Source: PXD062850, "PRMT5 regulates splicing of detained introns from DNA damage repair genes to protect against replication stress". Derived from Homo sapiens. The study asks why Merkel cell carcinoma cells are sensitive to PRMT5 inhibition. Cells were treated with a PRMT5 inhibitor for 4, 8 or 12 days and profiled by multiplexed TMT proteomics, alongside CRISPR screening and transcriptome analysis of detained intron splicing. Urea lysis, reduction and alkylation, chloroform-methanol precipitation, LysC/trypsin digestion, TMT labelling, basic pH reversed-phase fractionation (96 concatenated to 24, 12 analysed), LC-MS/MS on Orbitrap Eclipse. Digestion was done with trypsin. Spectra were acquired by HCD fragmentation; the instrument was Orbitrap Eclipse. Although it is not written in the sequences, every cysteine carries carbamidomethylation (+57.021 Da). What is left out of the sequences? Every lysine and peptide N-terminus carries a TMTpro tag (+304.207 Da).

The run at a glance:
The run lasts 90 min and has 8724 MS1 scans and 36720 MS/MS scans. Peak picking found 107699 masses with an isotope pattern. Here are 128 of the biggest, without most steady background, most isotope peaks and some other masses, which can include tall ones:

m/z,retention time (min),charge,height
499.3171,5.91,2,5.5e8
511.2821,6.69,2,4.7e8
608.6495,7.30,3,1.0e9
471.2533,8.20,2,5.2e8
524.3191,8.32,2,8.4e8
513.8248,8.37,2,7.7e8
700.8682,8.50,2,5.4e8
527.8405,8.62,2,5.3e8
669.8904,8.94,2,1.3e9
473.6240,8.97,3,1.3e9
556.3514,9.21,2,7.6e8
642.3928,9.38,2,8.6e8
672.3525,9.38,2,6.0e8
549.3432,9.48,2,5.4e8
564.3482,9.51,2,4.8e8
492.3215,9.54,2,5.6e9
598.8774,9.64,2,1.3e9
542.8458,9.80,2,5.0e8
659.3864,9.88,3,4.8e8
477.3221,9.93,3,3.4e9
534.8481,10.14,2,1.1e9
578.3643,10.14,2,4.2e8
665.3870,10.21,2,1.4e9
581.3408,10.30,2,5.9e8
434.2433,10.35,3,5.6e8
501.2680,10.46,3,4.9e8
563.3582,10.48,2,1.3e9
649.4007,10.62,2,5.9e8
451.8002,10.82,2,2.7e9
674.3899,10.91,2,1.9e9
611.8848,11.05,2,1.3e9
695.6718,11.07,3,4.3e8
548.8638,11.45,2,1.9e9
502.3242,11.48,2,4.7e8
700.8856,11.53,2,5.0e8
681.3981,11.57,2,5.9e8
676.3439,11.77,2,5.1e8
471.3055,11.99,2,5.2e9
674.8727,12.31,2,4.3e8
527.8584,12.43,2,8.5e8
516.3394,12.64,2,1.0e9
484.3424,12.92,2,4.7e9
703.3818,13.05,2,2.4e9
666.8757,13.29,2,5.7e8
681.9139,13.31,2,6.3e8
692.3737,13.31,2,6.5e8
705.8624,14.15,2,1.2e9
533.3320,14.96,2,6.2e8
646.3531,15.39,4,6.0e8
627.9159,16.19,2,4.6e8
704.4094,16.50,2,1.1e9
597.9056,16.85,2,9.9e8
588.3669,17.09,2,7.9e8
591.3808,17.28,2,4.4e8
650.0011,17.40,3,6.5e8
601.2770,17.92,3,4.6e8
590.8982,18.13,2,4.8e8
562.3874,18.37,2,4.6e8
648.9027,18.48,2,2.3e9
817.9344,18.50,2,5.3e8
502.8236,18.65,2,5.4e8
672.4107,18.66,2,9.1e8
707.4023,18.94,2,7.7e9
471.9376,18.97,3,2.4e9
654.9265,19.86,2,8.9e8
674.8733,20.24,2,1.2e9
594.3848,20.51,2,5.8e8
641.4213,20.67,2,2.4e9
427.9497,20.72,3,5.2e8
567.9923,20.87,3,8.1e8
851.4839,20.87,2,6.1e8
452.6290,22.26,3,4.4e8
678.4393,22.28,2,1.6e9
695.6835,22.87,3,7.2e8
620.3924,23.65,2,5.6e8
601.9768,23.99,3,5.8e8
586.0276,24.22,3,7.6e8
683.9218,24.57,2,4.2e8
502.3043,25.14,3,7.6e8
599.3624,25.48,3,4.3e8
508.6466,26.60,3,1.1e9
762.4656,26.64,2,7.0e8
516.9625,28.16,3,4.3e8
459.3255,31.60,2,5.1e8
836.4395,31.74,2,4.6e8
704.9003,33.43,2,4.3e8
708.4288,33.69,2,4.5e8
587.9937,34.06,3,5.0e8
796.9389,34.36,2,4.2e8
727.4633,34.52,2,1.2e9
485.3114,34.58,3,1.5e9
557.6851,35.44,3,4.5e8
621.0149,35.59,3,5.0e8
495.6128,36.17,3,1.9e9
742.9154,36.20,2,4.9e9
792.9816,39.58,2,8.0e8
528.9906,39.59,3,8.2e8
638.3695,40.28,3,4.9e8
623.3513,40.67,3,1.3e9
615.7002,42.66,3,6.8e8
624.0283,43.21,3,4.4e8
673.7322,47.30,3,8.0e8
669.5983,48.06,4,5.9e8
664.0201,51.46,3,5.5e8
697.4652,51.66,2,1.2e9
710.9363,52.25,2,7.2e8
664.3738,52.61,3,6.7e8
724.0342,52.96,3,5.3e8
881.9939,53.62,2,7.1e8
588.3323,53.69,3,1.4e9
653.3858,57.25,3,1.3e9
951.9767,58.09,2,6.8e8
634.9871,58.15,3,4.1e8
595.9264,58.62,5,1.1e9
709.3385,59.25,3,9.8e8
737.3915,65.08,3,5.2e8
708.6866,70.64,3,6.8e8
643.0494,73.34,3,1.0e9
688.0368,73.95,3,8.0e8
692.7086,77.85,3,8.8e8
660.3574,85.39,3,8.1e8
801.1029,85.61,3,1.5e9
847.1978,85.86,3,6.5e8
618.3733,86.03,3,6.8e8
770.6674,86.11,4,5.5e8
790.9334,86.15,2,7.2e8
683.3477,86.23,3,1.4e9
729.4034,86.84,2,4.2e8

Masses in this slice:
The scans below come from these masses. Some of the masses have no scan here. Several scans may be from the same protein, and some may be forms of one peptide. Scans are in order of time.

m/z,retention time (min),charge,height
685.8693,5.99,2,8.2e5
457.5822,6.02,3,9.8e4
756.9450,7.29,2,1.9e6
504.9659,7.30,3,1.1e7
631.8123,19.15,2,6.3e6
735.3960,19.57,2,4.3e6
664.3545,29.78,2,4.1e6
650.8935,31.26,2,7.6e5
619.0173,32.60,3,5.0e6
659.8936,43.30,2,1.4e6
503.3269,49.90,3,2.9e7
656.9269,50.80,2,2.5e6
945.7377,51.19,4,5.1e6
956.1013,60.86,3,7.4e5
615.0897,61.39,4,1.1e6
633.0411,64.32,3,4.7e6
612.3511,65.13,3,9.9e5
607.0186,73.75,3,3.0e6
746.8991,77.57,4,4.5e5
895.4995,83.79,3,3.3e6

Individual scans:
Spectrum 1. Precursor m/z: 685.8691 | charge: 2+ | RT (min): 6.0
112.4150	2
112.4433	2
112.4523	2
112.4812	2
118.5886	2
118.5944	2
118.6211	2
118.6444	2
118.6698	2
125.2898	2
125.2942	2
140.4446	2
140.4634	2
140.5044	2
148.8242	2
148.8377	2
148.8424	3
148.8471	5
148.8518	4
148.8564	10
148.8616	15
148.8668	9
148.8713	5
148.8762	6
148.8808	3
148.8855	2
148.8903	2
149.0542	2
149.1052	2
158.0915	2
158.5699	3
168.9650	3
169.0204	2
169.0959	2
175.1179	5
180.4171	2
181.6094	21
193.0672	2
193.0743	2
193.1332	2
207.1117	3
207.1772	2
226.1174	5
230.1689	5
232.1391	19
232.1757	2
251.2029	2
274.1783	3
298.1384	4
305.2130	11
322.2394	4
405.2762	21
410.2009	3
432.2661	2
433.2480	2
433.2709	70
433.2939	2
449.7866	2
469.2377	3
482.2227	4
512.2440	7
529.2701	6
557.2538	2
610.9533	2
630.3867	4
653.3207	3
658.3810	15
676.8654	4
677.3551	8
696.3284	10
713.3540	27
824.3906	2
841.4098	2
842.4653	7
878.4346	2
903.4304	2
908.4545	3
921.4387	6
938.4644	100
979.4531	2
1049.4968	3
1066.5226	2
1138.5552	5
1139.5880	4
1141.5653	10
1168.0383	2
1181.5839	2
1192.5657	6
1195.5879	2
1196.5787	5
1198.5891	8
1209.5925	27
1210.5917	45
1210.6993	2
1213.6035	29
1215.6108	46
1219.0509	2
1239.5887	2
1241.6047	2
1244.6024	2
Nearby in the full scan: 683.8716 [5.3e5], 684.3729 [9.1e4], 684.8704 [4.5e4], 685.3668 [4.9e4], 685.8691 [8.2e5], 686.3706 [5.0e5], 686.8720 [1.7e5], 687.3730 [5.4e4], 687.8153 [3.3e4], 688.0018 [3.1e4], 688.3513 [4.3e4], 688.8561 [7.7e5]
Peak labels: y9 at 938.4644 | b1 at 433.2709 | y7 at 713.3540 | a1 at 405.2762 | y2 at 232.1391 | b3 at 658.3810 | cleaved tag at 305.2130 | y7-NH3 at 696.3284 | precursor-NH3 2+ at 677.3551 | b5 at 842.4653 | y5-NH3 at 512.2440 | y9-NH3 at 921.4387 | y5 at 529.2701 | int. PQ at 226.1174 | y1 at 175.1179 | int. PAE at 298.1384 | b8 at 1139.5880 | precursor-H2O 2+ at 676.8654 | int. PSPAE at 482.2227 | a3 at 630.3867 | int. PQPS at 410.2009 | y1-NH3 at 158.0915 | y8 at 841.4098 | int. PA at 169.0959 | y8-NH3 at 824.3906
Candidates: {"QPQPSPAEGR": "confident"}
From: Methionine--tRNA ligase, cytoplasmic (MARS1, P56192)

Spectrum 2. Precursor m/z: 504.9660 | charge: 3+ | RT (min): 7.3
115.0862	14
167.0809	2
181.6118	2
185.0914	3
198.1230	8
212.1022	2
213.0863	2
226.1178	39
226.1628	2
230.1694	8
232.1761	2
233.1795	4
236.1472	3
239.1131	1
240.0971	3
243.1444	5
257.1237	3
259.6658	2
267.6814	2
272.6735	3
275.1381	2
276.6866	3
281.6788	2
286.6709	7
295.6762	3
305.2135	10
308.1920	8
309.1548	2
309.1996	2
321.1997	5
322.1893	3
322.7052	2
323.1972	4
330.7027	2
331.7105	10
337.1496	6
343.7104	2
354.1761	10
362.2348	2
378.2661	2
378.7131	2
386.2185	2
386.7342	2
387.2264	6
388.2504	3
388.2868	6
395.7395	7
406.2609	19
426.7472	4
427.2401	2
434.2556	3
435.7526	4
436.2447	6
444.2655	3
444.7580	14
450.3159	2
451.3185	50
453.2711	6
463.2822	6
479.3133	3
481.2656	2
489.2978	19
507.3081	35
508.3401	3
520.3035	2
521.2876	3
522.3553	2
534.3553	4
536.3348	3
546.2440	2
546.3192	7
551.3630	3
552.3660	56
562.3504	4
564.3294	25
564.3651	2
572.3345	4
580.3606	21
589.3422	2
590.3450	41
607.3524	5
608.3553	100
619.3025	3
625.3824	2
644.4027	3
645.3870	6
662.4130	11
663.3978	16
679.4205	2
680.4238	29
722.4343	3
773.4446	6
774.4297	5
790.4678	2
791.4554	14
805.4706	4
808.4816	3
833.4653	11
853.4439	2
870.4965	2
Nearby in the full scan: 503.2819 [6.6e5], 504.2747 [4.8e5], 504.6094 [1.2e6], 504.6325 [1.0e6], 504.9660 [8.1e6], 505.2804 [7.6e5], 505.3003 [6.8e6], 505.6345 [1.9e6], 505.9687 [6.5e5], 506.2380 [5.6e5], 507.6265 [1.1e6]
Peak labels: b3 at 608.3553 | y2 at 552.3660 | y1 at 451.3185 | b3-H2O at 590.3450 | int. PQ at 226.1178 | b2 at 507.3081 | y3 at 680.4238 | a3 at 580.3606 | b2-H2O at 489.2978 | b1 at 406.2609 | y3-NH3 at 663.3978 | y5-NH3 2+ at 444.7580 | y4-NH3 at 791.4554 | b5 at 833.4653 | y3-H2O at 662.4130 | cleaved tag at 305.2135 | y3-H2O 2+ at 331.7105 | int. PQQ at 354.1761 | int. PQ-CO at 198.1230 | y4-H2O 2+ at 395.7395 | y5 2+ at 453.2711 | a5 at 805.4706 | y2-H2O at 534.3553 | a2 at 479.3133 | y5-H2O 2+ at 444.2655 | y4 at 808.4816 | y2 2+ at 276.6866 | int. QQ at 257.1237 | a1 at 378.2661 | y4-H2O at 790.4678 | y2-H2O 2+ at 267.6814 | y1 2+ at 226.1628
Candidates: {"TTTPQQTK": "confident"}
From: Methionine--tRNA ligase, cytoplasmic (MARS1, P56192)

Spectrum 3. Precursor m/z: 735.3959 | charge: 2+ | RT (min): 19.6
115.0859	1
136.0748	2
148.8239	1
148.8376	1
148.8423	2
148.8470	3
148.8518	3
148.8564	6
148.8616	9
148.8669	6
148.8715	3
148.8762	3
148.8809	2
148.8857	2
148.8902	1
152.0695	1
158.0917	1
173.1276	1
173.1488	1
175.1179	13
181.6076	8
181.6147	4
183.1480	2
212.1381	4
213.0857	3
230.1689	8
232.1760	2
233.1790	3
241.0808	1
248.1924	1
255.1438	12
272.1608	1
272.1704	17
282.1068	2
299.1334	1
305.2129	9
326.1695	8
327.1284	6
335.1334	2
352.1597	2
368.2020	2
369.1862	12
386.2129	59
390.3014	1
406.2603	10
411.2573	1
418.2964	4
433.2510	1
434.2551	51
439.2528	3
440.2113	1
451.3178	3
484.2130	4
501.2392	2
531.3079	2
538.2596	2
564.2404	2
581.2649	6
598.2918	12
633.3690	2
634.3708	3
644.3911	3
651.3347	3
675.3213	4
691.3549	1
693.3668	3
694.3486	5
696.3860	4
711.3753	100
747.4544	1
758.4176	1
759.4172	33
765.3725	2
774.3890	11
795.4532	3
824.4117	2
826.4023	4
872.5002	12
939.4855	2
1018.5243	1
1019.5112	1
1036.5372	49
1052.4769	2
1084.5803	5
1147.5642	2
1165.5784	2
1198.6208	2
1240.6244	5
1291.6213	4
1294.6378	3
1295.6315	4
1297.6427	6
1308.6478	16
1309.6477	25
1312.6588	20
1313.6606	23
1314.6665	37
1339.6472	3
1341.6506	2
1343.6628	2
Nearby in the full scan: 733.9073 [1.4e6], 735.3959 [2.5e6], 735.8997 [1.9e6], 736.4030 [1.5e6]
Peak labels: y6 at 711.3753 | y3 at 386.2129 | b1 at 434.2551 | y9 at 1036.5372 | b4 at 759.4172 | y2 at 272.1704 | y1 at 175.1179 | y2-NH3 at 255.1438 | y5 at 598.2918 | y3-NH3 at 369.1862 | b5 at 872.5002 | a1 at 406.2603 | cleaved tag at 305.2129 | int. PLD at 326.1695 | int. PDN at 327.1284 | y5-NH3 at 581.2649 | b7 at 1084.5803 | y6-NH3 at 694.3486 | y4-NH3 at 484.2130 | y7 at 826.4023 | int. PLDLPD at 651.3347 | int. PD at 213.0857 | y6-H2O at 693.3668 | int. PLDL at 439.2528 | b3 at 644.3911 | y4 at 501.2392 | b8 at 1198.6208 | y3-H2O at 368.2020 | y8 at 939.4855 | b2 at 531.3079 | y1-NH3 at 158.0917 | y9-H2O at 1018.5243 | y9-NH3 at 1019.5112 | int. LPDN at 440.2113
Candidates: {"EPLDLPDNPR": "confident"}
From: Charged multivesicular body protein 7 (CHMP7, Q8WUX9)
Probable second peptide in the scan: LYDVPANSMR (2+), giving y6 at 675.3213 | b3 at 696.3860 | y7 at 774.3890 | b4 at 795.4532 | y9 at 1052.4769

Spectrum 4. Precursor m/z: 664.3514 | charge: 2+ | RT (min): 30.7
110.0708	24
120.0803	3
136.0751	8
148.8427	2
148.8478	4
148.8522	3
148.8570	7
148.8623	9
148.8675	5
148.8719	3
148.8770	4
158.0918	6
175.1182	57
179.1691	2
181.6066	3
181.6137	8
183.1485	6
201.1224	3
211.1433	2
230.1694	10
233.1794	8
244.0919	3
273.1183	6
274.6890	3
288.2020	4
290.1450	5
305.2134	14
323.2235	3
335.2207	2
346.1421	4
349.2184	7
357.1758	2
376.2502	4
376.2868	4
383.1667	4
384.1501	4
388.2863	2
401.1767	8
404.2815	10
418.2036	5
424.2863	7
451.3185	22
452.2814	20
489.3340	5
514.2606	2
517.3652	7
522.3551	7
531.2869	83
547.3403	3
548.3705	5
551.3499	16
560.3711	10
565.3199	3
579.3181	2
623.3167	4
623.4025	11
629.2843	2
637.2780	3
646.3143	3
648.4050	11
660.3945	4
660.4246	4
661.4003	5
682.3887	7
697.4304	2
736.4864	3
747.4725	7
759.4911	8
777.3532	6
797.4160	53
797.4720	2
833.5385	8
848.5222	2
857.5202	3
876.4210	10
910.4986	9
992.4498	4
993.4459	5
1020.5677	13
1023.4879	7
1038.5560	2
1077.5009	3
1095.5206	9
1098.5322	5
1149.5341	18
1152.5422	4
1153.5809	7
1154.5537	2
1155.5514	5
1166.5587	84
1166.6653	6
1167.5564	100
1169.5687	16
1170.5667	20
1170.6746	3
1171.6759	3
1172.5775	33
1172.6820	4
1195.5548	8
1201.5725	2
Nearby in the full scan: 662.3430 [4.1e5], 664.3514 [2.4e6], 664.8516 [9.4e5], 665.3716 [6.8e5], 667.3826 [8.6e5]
Peak labels: y4 at 531.2869 | y1 at 175.1182 | b4 at 797.4160 | b1 at 452.2814 | cleaved tag at 305.2134 | y7 at 876.4210 | b5 at 910.4986 | y3-NH3 at 401.1767 | b3 at 682.3887 | b7 at 1153.5809 | a1 at 424.2863 | y1-NH3 at 158.0918 | y2-NH3 at 273.1183 | y3 at 418.2036 | y2 at 290.1450 | int. MVD at 346.1421 | y5 at 646.3143 | immonium F at 120.0803 | b6 at 1038.5560 | y5-NH3 at 629.2843 | int. DLQ at 357.1758 | y4-NH3 at 514.2606
Candidates: {"FMVDLQDR": "possible", "FMVDQLDR": "unlikely", "FVMDQLDR": "unlikely"}
Two adjacent residues could be the other way round.

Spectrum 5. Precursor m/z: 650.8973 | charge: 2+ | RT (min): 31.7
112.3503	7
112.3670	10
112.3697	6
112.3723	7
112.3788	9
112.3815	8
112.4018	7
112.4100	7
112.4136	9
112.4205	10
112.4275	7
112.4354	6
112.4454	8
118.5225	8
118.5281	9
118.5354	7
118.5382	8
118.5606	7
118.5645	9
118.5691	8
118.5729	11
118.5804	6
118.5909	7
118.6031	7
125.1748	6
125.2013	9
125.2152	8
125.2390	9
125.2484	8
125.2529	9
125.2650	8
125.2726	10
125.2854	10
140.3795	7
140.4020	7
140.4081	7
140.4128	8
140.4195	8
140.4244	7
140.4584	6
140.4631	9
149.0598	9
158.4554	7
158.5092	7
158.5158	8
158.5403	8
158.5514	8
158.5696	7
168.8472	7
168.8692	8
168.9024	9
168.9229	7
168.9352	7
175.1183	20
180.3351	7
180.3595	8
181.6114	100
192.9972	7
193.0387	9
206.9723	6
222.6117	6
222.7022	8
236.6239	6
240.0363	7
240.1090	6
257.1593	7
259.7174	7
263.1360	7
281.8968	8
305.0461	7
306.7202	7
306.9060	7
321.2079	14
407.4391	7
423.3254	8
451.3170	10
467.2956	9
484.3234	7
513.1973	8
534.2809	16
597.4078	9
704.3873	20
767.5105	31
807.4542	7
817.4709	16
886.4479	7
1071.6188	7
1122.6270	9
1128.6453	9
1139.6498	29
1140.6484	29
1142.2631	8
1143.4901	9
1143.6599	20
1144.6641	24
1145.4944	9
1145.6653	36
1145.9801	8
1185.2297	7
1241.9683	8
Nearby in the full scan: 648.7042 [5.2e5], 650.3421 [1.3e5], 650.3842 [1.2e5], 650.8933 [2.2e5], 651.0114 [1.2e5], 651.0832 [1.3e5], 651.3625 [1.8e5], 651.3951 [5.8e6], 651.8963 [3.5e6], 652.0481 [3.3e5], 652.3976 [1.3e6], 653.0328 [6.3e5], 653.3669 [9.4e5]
Peak labels: y7 at 767.5105 | b4 at 704.3873 | y1 at 175.1183 | b2 at 534.2809 | b5 at 817.4709 | y4-NH3 at 467.2956 | y5 at 597.4078 | y4 at 484.3234 | y2-NH3 at 257.1593
Candidates: {"NDAVLPLVR": "probable"}
From: Ras GTPase-activating protein 2 (RASA2, Q15283)

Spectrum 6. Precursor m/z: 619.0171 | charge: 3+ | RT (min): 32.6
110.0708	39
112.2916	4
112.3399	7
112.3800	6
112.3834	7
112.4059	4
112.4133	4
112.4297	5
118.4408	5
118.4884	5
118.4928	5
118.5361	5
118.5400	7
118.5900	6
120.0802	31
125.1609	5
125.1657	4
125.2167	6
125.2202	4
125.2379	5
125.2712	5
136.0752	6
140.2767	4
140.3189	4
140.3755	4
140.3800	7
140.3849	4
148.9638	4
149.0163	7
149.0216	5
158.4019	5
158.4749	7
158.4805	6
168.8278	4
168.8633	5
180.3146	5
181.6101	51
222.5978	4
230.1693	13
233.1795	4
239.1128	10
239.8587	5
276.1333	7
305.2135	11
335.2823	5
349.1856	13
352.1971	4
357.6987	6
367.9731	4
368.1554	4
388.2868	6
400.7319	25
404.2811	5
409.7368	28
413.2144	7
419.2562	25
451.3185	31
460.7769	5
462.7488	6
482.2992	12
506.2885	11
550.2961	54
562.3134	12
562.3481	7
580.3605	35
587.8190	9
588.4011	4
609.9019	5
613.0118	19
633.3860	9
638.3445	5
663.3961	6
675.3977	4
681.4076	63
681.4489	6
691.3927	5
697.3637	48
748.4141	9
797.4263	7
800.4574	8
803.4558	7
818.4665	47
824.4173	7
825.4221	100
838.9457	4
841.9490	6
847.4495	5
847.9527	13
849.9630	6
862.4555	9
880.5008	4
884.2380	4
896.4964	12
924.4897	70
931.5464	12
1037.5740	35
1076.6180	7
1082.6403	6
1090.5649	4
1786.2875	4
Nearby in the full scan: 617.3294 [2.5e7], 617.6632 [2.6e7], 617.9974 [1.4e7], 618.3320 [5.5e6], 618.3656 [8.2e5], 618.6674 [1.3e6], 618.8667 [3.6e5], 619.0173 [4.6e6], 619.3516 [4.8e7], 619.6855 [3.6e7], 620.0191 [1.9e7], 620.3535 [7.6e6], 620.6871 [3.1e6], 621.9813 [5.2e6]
Peak labels: b4 at 825.4221 | b5 at 924.4897 | y3 at 681.4076 | b2 at 550.2961 | b3 at 697.3637 | y4 at 818.4665 | immonium H at 110.0708 | b6 at 1037.5740 | y2 at 580.3605 | y1 at 451.3185 | immonium F at 120.0802 | y4 2+ at 409.7368 | y4-H2O 2+ at 400.7319 | b1 at 419.2562 | precursor-H2O 3+ at 613.0118 | a5 at 896.4964 | y5 at 931.5464 | cleaved tag at 305.2135 | int. HT at 239.1128 | b7 2+ at 587.8190 | y4-H2O at 800.4574 | a4 at 797.4263 | int. FQ at 276.1333 | y2-H2O at 562.3481 | y3-H2O at 663.3961 | b8 2+ at 638.3445 | int. IHT at 352.1971 | int. HTE at 368.1554
Candidates: {"NMFQVIHTEK": "confident"}
From: Ras GTPase-activating protein 2 (RASA2, Q15283)

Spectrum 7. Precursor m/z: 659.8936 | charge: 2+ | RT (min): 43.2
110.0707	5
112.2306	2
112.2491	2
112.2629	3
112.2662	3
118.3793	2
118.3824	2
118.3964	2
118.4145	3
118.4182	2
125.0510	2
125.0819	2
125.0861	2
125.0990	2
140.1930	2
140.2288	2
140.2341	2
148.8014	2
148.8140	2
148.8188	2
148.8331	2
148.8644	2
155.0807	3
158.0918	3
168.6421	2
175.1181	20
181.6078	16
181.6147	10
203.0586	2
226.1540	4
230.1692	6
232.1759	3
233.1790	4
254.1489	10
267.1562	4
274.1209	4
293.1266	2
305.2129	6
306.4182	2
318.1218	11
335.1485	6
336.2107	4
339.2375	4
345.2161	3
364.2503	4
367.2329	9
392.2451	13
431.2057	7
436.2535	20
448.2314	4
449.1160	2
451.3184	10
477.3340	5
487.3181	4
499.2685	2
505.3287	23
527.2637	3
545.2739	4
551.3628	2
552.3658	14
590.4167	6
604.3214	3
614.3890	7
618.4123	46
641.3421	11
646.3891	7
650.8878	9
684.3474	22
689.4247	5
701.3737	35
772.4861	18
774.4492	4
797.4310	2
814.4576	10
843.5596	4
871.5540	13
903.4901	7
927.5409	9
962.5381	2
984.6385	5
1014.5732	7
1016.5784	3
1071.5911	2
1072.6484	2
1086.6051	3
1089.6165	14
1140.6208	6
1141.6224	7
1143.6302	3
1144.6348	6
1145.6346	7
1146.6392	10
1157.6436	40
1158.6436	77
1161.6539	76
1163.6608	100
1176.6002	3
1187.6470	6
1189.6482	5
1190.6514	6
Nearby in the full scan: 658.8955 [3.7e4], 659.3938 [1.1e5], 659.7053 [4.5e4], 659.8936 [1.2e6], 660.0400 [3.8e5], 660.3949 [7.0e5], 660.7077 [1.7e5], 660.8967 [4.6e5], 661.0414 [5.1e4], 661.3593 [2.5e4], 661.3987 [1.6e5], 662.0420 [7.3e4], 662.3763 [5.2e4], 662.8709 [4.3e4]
Peak labels: b3 at 618.4123 | y6 at 701.3737 | b2 at 505.3287 | y6-NH3 at 684.3474 | y1 at 175.1181 | b5 at 772.4861 | b6 at 871.5540 | b1 at 392.2451 | y2-NH3 at 318.1218 | int. PGV at 254.1489 | y7 at 814.4576 | y8 at 927.5409 | int. LPGV at 367.2329 | precursor-H2O 2+ at 650.8878 | y3-NH3 at 431.2057 | cleaved tag at 305.2129 | y2 at 335.1485 | a3 at 590.4167 | b7 at 984.6385 | a2 at 477.3340 | y3 at 448.2314 | a6 at 843.5596 | b2-H2O at 487.3181 | a1 at 364.2503 | int. PGVLC at 527.2637 | y5 at 604.3214 | y1-NH3 at 158.0918 | y7-NH3 at 797.4310
Candidates: {"SLLPGVLCR": "confident"}
From: Isoform 3 of GA-binding protein subunit beta-1 (GABPB1, Q06547-3)
Probable second peptide in the scan: MPLQELCLHTK (3+), giving y1 at 451.3184 | y2 at 552.3658 | b3 at 646.3891 | y3 at 689.4247 | b4 at 774.4492 | b5 at 903.4901 | y5 at 962.5381 | b6 at 1016.5784 | b7 at 1176.6002

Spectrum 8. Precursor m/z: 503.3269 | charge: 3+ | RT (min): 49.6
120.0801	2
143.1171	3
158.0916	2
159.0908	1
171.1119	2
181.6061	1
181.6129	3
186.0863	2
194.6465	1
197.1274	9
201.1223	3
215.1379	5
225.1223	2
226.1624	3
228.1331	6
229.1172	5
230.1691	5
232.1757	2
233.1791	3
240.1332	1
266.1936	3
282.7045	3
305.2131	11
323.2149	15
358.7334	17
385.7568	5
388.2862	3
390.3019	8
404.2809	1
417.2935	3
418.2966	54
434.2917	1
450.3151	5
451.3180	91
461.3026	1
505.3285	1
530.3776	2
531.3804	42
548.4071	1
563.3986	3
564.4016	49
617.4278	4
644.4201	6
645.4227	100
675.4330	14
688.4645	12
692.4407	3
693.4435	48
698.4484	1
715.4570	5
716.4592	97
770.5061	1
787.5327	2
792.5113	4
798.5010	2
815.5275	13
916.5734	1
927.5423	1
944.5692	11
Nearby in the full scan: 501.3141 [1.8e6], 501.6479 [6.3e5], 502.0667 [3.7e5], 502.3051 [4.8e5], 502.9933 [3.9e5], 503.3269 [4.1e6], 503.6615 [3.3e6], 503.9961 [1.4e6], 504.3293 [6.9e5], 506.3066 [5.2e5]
Peak labels: b3 at 645.4227 | b4 at 716.4592 | y1 at 451.3180 | b1 at 418.2966 | y2 at 564.4016 | y3 at 693.4435 | b2 at 531.3804 | y3-H2O at 675.4330 | b5 at 815.5275 | a4 at 688.4645 | cleaved tag at 305.2131 | b6 at 944.5692 | a1 at 390.3019 | int. IN at 228.1331 | int. VE at 229.1172 | a3 at 617.4278 | y4 at 792.5113 | int. VE-CO at 201.1223 | y2 2+ at 282.7045 | int. AV-CO at 143.1171 | y1 2+ at 226.1624 | a5 at 787.5327 | int. AV at 171.1119 | int. NA-CO at 158.0916 | b5-NH3 at 798.5010 | int. NA at 186.0863 | b4-H2O at 698.4484 | a6 at 916.5734 | b6-NH3 at 927.5423 | y1-NH3 at 434.2917
Candidates: {"LINAVELK": "confident"}
From: Methionine--tRNA ligase, cytoplasmic (MARS1, P56192)

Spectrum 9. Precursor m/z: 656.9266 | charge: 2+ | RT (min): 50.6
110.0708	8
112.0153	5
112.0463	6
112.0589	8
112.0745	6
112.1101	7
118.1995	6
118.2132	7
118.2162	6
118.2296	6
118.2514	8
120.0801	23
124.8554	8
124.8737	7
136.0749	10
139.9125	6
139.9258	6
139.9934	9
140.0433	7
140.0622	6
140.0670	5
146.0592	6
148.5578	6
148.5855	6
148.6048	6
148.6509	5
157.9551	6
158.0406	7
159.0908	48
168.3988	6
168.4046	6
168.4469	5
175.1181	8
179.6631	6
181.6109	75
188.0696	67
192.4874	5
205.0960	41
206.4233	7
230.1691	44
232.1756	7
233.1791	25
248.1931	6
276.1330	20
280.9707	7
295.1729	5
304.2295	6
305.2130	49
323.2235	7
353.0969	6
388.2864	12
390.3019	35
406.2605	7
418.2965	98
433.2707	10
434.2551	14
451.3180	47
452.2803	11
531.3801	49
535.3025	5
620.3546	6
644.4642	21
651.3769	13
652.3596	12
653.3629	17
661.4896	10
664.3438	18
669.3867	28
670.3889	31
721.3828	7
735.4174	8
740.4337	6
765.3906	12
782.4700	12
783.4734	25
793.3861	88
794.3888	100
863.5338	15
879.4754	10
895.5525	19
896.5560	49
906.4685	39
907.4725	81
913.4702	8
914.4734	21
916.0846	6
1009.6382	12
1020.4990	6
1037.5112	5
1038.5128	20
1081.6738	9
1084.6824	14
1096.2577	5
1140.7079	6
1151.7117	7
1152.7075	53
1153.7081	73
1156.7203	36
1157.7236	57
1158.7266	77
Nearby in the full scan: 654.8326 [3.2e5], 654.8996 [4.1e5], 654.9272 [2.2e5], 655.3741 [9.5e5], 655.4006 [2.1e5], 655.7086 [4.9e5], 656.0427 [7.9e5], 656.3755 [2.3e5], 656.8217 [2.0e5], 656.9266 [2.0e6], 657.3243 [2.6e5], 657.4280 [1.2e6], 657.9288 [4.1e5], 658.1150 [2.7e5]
Peak labels: none
Candidates: unknown

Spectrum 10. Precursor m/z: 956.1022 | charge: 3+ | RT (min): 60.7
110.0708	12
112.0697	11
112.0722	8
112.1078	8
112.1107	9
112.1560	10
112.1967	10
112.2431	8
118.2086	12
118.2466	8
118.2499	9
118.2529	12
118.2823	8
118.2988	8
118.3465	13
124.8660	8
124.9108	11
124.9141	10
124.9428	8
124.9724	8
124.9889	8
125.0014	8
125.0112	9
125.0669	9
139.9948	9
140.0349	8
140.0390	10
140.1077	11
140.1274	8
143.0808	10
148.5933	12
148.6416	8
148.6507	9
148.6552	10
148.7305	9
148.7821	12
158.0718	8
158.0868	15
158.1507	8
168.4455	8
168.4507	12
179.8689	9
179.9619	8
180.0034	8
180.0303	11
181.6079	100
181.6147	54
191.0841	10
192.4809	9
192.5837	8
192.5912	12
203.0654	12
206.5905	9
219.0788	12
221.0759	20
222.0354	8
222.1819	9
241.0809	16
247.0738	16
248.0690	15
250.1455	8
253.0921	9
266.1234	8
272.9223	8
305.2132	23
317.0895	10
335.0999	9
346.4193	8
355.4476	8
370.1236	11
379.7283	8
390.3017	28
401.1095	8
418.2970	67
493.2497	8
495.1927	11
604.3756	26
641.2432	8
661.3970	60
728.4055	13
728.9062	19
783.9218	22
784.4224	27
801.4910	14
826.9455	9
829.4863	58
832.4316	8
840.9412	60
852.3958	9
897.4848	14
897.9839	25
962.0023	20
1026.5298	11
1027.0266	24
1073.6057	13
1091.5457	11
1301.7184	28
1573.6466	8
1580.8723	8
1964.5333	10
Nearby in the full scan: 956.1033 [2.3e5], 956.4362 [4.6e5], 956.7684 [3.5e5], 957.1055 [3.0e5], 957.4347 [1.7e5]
Peak labels: b1 at 418.2970 | b3 at 661.3970 | b12 2+ at 840.9412 | b5 at 829.4863 | b9 at 1301.7184 | a1 at 390.3017 | b11 2+ 13C at 784.4224 | b2 at 604.3756 | b13 2+ 13C at 897.9839 | b15 2+ 13C at 1027.0266 | cleaved tag at 305.2132 | b11 2+ at 783.9218 | y2 at 221.0759 | b14 2+ at 962.0023 | b13 2+ at 897.4848 | a5 at 801.4910 | b7 at 1073.6057 | y2-H2O at 203.0654 | immonium H at 110.0708 | b15 2+ at 1026.5298 | int. DHQN at 495.1927 | int. CSS-H2O at 317.0895 | int. CSS at 335.0999 | b12-NH3 2+ at 832.4316 | int. HQNI at 493.2497
Candidates: {"IWGPAPFIDHQNIEEECSSMDS": "confident"}
From: WD repeat-containing protein 26 (WDR26, Q9H7D7)

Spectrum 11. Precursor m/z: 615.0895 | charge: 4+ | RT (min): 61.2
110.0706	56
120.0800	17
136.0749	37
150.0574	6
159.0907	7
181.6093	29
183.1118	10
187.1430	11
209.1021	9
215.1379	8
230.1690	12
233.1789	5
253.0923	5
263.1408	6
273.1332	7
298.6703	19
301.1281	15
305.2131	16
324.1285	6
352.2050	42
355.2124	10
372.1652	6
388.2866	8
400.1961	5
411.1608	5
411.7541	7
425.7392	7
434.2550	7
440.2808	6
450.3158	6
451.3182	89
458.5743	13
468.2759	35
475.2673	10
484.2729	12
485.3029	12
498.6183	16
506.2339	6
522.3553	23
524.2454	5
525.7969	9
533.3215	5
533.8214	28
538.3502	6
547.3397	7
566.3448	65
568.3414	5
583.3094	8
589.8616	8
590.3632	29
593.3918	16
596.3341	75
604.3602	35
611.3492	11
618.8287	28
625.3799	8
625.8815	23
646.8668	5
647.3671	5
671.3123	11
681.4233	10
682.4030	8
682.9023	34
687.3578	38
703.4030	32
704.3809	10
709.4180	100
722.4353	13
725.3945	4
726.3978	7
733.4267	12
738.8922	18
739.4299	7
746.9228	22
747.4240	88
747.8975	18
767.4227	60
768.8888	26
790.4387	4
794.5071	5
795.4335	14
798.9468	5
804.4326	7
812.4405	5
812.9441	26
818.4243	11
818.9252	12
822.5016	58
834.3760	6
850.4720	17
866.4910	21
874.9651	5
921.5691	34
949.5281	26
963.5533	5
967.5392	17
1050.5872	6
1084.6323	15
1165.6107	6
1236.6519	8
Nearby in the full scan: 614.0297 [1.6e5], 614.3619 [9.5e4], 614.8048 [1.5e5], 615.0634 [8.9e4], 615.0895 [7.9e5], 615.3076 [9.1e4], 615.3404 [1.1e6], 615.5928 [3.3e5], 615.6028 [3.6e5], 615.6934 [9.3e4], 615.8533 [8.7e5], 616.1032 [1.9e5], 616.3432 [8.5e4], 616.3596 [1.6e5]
Peak labels: b3 at 709.4180 | y1 at 451.3182 | b2 at 596.3341 | y2 at 566.3448 | b4 at 822.5016 | immonium H at 110.0706 | y3 2+ at 352.2050 | y9 2+ at 687.3578 | immonium Y at 136.0749 | b1 at 468.2759 | b5 at 921.5691 | y3 at 703.4030 | y8 2+ at 618.8287 | y10 2+ at 768.8888 | b10-H2O 2+ at 738.8922 | b10 2+ at 747.8975 | immonium F at 120.0800 | y4 at 850.4720 | cleaved tag at 305.2131 | int. YH at 301.1281 | b6 at 1084.6323 | b11-H2O 2+ at 795.4335 | y9 3+ at 458.5743 | y11 2+ 13C at 818.9252 | b7 2+ at 611.3492 | y11 2+ at 818.4243 | b9 2+ at 704.3809 | a3 at 681.4233 | y6 2+ at 525.7969 | int. HA at 209.1021 | y7 2+ at 583.3094 | y8 at 1236.6519 | y4 2+ at 425.7392 | b11 2+ at 804.4326 | int. YH-CO at 273.1332 | int. YHA at 372.1652 | int. HAD at 324.1285 | a1 at 440.2808 | y7 at 1165.6107 | y6 at 1050.5872 | int. VYH at 400.1961 | y5 at 963.5533 | y12 2+ at 874.9651 | int. HADS at 411.1608 | a4 at 794.5071 | int. HD at 253.0923 | b8 2+ 13C at 647.3671 | b8 2+ at 646.8668 | a2 at 568.3414
Candidates: {"YQLLVYHADSLFHDK": "confident"}
From: Anaphase-promoting complex subunit 7 (ANAPC7, Q9UJX3)

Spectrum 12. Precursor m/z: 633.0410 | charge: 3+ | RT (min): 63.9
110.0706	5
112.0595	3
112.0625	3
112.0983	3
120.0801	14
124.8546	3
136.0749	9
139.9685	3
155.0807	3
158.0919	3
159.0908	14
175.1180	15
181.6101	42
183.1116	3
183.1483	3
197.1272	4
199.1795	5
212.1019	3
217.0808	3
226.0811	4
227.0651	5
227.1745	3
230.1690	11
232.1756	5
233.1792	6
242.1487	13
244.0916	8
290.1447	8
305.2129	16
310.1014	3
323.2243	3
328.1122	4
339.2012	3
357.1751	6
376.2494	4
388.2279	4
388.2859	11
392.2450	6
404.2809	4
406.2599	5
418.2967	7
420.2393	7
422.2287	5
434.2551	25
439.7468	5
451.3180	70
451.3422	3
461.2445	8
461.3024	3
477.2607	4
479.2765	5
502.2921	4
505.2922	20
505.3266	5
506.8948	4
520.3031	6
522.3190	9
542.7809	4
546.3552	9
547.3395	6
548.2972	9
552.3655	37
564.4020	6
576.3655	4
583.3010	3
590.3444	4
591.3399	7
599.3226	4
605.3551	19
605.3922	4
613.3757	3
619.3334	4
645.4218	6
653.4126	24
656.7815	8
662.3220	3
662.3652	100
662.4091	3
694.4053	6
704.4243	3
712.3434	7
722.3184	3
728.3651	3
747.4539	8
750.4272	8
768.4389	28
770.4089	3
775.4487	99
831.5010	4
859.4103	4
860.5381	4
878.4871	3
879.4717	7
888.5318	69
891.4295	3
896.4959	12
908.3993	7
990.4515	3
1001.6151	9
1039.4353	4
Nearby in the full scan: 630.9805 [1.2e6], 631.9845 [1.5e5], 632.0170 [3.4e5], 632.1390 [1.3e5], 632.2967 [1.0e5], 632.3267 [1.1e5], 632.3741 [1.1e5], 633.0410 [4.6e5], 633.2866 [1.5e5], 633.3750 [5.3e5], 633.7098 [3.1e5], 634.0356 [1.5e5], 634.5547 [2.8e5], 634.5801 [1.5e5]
Peak labels: b3 at 662.3652 | b4 at 775.4487 | y1 at 451.3180 | b5 at 888.5318 | y2 at 552.3655 | y4 at 768.4389 | b1 at 434.2551 | y3 at 653.4126 | y6 2+ at 505.2922 | cleaved tag at 305.2129 | int. LQ at 242.1487 | y5 at 896.4959 | b6 at 1001.6151 | y4-H2O at 750.4272 | a4 at 747.4539 | int. QD at 244.0916 | y5-NH3 at 879.4717 | int. LQD at 357.1751 | b2 at 547.3395 | y5-H2O 2+ at 439.7468 | a1 at 406.2599 | int. IL-CO at 199.1795 | a5 at 860.5381 | int. IL at 227.1745 | int. DT at 217.0808 | y5-H2O at 878.4871
Candidates: {"ELDILLQDTTK": "confident"}
From: Charged multivesicular body protein 7 (CHMP7, Q8WUX9)

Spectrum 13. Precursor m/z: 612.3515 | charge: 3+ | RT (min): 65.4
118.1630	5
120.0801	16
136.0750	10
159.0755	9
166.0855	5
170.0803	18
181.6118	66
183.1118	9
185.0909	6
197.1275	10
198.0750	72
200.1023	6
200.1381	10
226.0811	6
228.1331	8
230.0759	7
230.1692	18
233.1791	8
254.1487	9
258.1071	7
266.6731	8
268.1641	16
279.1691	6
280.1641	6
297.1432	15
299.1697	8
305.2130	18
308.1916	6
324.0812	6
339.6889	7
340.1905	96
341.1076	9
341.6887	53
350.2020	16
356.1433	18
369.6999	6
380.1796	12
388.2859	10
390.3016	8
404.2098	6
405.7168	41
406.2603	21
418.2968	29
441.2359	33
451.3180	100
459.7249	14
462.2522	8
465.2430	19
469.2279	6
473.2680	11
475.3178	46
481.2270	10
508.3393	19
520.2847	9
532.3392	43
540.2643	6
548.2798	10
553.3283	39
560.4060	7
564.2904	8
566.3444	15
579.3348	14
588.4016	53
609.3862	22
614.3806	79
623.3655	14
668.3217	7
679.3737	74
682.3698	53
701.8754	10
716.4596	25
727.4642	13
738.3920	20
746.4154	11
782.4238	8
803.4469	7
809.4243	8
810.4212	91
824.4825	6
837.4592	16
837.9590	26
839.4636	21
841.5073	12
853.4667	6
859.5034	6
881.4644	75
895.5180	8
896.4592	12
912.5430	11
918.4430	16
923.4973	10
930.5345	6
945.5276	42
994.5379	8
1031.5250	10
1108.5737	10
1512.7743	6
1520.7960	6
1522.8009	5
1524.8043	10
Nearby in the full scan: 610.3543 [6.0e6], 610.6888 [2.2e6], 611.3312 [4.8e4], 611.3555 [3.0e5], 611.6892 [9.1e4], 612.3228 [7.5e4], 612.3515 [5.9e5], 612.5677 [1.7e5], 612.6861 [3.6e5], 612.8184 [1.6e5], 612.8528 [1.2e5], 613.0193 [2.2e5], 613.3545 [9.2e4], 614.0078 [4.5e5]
Peak labels: y1 at 451.3180 | b4 at 810.4212 | y2 at 614.3806 | b3 at 679.3737 | b2 at 532.3392 | b1 at 418.2968 | cleaved tag at 305.2130 | y3 at 727.4642 | y4 at 841.5073 | y5 at 912.5430 | b4-CH4SO at 746.4154 | b5 at 923.4973 | b7 at 1108.5737 | immonium Y at 136.0750 | a4 at 782.4238 | a1 at 390.3016 | y5-NH3 at 895.5180 | int. LAN at 299.1697 | b6 at 994.5379 | y4-NH3 at 824.4825 | b6-CH4SO at 930.5345 | b5-CH4SO at 859.5034
Candidates: {"INM[+15.9949]MLANLYK": "confident"}
From: Anaphase-promoting complex subunit 7 (ANAPC7, Q9UJX3)

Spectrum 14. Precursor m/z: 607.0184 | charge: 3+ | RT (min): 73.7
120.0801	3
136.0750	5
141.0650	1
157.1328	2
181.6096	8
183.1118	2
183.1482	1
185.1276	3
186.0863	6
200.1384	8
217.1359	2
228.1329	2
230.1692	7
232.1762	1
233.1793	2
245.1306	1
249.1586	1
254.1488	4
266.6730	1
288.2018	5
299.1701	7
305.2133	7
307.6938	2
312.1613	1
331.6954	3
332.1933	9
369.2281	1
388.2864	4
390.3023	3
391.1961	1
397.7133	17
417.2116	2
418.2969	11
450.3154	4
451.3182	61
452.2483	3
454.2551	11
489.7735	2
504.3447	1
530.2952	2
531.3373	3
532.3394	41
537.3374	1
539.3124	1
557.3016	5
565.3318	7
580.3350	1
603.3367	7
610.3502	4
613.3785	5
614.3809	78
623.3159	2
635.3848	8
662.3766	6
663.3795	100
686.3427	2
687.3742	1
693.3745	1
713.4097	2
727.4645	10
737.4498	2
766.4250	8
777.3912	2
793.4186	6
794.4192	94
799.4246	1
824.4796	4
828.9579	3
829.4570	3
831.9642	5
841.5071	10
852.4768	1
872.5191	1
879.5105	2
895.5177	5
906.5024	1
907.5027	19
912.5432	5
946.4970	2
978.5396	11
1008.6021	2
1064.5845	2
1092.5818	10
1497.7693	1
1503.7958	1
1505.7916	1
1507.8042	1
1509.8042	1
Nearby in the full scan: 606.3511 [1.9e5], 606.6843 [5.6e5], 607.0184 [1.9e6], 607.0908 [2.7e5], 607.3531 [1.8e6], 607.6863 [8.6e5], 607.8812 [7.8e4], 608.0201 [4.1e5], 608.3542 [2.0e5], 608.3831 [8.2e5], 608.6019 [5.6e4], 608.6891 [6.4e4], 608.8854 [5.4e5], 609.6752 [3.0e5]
Relative to scan 13, this peptide measures about 16.00 Da lighter. Recurring here: that scan's b1, b2, y1, y2, y3, y4 and y5. Shifted by that mass: scan 13's b3 to 663.3795, b4 to 794.4192, b5 to 907.5027, b6 to 978.5396, b7 to 1092.5818.
Peak labels: b3 at 663.3795 | b4 at 794.4192 | y2 at 614.3809 | y1 at 451.3182 | b2 at 532.3394 | b5 at 907.5027 | b6 at 978.5396 | b1 at 418.2969 | y4 at 841.5071 | b7 at 1092.5818 | y3 at 727.4645 | a3 at 635.3848 | int. NL-CO at 200.1384 | a4 at 766.4250 | int. LAN at 299.1701 | cleaved tag at 305.2133 | int. AN at 186.0863 | y5-NH3 at 895.5177 | y5 at 912.5432 | immonium Y at 136.0750 | y4-NH3 at 824.4796 | int. LA at 185.1276 | a1 at 390.3023 | int. NL at 228.1329 | a5 at 879.5105 | int. ML-CO at 217.1359 | int. LA-CO at 157.1328 | y2 2+ at 307.6938 | b4-NH3 at 777.3912 | y6-NH3 at 1008.6021 | a7 at 1064.5845 | int. ML at 245.1306 | a2 at 504.3447 | int. NLY at 391.1961
Candidates: {"INMMLANLYK": "confident"}
From: Anaphase-promoting complex subunit 7 (ANAPC7, Q9UJX3)

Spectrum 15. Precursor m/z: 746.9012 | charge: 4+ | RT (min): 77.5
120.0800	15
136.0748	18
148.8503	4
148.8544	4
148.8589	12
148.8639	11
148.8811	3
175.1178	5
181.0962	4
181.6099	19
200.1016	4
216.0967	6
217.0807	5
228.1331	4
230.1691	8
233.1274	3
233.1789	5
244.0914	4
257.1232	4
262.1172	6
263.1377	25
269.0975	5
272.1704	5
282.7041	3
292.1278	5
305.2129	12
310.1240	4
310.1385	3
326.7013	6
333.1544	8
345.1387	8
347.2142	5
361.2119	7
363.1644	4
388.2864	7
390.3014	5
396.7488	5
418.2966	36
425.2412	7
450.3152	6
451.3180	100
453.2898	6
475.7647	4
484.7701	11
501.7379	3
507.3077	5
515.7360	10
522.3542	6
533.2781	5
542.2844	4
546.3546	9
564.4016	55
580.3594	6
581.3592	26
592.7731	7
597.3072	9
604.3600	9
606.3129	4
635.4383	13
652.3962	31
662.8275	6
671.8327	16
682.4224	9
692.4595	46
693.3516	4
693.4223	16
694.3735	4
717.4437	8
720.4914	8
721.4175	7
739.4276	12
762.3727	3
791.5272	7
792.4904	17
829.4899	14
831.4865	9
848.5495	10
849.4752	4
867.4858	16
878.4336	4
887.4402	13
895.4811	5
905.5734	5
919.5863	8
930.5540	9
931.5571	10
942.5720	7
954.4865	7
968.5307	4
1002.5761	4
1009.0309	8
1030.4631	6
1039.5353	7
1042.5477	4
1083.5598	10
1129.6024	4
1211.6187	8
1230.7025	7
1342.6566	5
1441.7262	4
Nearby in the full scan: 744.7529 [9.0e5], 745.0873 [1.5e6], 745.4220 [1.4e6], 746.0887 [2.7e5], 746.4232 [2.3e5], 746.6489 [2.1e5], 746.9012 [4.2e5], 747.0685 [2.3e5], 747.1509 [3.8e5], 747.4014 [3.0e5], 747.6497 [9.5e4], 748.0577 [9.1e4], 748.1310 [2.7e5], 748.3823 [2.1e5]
Peak labels: y1 at 451.3180 | y2 at 564.4016 | y4 at 692.4595 | b1 at 418.2966 | b3 at 652.3962 | b2 at 581.3592 | immonium Y at 136.0748 | b5 at 867.4858 | immonium F at 120.0800 | y3 at 635.4383 | b4 at 739.4276 | cleaved tag at 305.2129 | y6 at 848.5495 | b7 at 1083.5598 | y7 at 919.5863 | int. FNA at 333.1544 | b8 at 1211.6187 | int. QTD at 345.1387 | b4-H2O at 721.4175 | y5 at 791.5272 | int. FN at 262.1172 | int. SQ at 216.0967 | int. TD at 217.0807 | int. YQ at 292.1278 | b9 at 1342.6566 | a1 at 390.3014 | b5-H2O at 849.4752 | int. QAG at 257.1232 | int. DQ at 244.0914 | int. QA at 200.1016 | b10 at 1441.7262 | int. AGV at 228.1331 | b6 at 968.5307 | int. AYQ at 363.1644 | y2 2+ at 282.7041
Candidates: {"IYASQTDQMVFNAYQAGVGALK with an M+1 precursor": "confident"}
From: Charged multivesicular body protein 7 (CHMP7, Q8WUX9)

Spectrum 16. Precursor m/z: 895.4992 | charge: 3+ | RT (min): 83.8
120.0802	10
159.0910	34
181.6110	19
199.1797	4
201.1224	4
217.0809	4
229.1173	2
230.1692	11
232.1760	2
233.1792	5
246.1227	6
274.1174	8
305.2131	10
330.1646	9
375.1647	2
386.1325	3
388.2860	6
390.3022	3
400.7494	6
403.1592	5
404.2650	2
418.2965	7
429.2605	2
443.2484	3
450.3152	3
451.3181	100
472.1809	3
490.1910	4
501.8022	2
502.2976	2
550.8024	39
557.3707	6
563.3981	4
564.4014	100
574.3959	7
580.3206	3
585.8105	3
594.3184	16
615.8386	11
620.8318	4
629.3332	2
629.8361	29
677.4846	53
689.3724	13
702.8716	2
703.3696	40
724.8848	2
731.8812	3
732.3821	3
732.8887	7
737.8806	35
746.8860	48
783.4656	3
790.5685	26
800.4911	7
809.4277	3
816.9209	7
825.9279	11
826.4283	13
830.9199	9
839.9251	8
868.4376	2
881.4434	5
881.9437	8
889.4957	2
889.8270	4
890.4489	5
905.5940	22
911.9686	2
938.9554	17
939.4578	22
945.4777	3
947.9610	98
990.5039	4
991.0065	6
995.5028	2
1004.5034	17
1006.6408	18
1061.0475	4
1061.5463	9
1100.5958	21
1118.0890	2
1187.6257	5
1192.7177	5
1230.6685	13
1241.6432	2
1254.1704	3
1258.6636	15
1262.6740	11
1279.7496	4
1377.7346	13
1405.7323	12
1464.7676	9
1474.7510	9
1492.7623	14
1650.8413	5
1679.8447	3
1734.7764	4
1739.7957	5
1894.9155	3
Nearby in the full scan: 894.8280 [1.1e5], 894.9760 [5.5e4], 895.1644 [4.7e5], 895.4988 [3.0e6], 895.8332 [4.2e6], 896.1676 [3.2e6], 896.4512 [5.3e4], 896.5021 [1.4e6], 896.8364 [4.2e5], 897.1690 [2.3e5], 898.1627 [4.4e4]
Peak labels: y2 at 564.4014 | y1 at 451.3181 | b14 2+ at 947.9610 | y3 at 677.4846 | b11 2+ at 746.8860 | b10 2+ at 703.3696 | b7 2+ at 550.8024 | b11-H2O 2+ at 737.8806 | immonium W at 159.0910 | b9 2+ at 629.8361 | y4 at 790.5685 | y5 at 905.5940 | b14-H2O 2+ 13C at 939.4578 | b7 at 1100.5958 | y6 at 1006.6408 | b14-H2O 2+ at 938.9554 | b15 2+ at 1004.5034 | b8 2+ at 594.3184 | b9 at 1258.6636 | b11 at 1492.7623 | a10 at 1377.7346 | a9 at 1230.6685 | b10 at 1405.7323 | cleaved tag at 305.2131 | immonium F at 120.0802 | a11 at 1464.7676 | b12-H2O 2+ at 830.9199 | int. TDL at 330.1646 | b16 2+ 13C at 1061.5463 | b11-H2O at 1474.7510 | int. SW at 274.1174 | b12 2+ at 839.9251 | b13-NH3 2+ at 881.9437 | b2 at 574.3959 | b1 at 418.2965 | b4 at 800.4911 | b2-NH3 at 557.3707 | int. SW-CO at 246.1227 | b4 2+ at 400.7494 | int. WTD at 403.1592 | b13 2+ at 890.4489 | b13-H2O 2+ at 881.4434 | b8 at 1187.6257 | y7 at 1192.7177 | b9-H2O 2+ at 620.8318 | precursor-NH3 3+ at 889.8270 | y8 at 1279.7496 | int. TD at 217.0809 | int. SWTD at 490.1910 | b16 2+ at 1061.0475 | int. DL-CO at 201.1224 | b14 at 1894.9155 | int. TDLL at 443.2484 | b4-NH3 at 783.4656 | b8-NH3 2+ at 585.8105 | a1 at 390.3022 | b9-NH3 at 1241.6432 | int. SWT at 375.1647 | int. DL at 229.1173 | b5 2+ at 429.2605 | b15-H2O 2+ at 995.5028 | precursor-H2O 3+ at 889.4957
Candidates: {"IRPEGQDSAFSWTDLLLK": "confident"}
From: Methionine--tRNA ligase, cytoplasmic (MARS1, P56192)

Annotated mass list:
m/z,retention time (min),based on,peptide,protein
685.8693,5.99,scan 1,QPQPSPAEGR,MARS1
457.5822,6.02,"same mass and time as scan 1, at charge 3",QPQPSPAEGR,MARS1
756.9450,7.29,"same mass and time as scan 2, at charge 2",TTTPQQTK,MARS1
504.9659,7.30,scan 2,TTTPQQTK,MARS1
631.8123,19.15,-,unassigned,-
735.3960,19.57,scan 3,EPLDLPDNPR,CHMP7
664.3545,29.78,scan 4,FMVDLQDR (uncertain),-
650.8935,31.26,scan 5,NDAVLPLVR,RASA2
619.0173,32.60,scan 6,NMFQVIHTEK,RASA2
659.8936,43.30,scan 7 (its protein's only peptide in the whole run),SLLPGVLCR,GABPB1 (rests on one peptide)
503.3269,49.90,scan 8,LINAVELK,MARS1
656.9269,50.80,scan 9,unassigned,-
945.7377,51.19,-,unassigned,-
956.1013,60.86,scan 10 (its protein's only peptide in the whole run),IWGPAPFIDHQNIEEECSSMDS,WDR26 (rests on one peptide)
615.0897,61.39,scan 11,YQLLVYHADSLFHDK,ANAPC7
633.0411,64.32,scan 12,ELDILLQDTTK,CHMP7
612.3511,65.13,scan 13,INM[+15.9949]MLANLYK,ANAPC7
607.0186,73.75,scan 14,INMMLANLYK,ANAPC7
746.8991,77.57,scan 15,IYASQTDQMVFNAYQAGVGALK with an M+1 precursor,CHMP7
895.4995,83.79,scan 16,IRPEGQDSAFSWTDLLLK,MARS1

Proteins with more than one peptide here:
- Scans 1, 2, 8 and 16: 4 peptides of Methionine--tRNA ligase, cytoplasmic (MARS1, P56192). These scans cover residues 205-214, 357-364, 424-431 and 624-641 of its 900 residues.
- Scans 3, 12 and 15: 3 peptides of Charged multivesicular body protein 7 (CHMP7, Q8WUX9). These scans cover residues 312-333 and 383-403 of its 453 residues.
- Scans 5 and 6: 2 peptides of Ras GTPase-activating protein 2 (RASA2, Q15283). These scans cover residues 358-366 and 673-682 of its 850 residues.
- Scans 11, 13 and 14: 2 peptides of Anaphase-promoting complex subunit 7 (ANAPC7, Q9UJX3). These scans cover residues 43-57 and 137-146 of its 565 residues.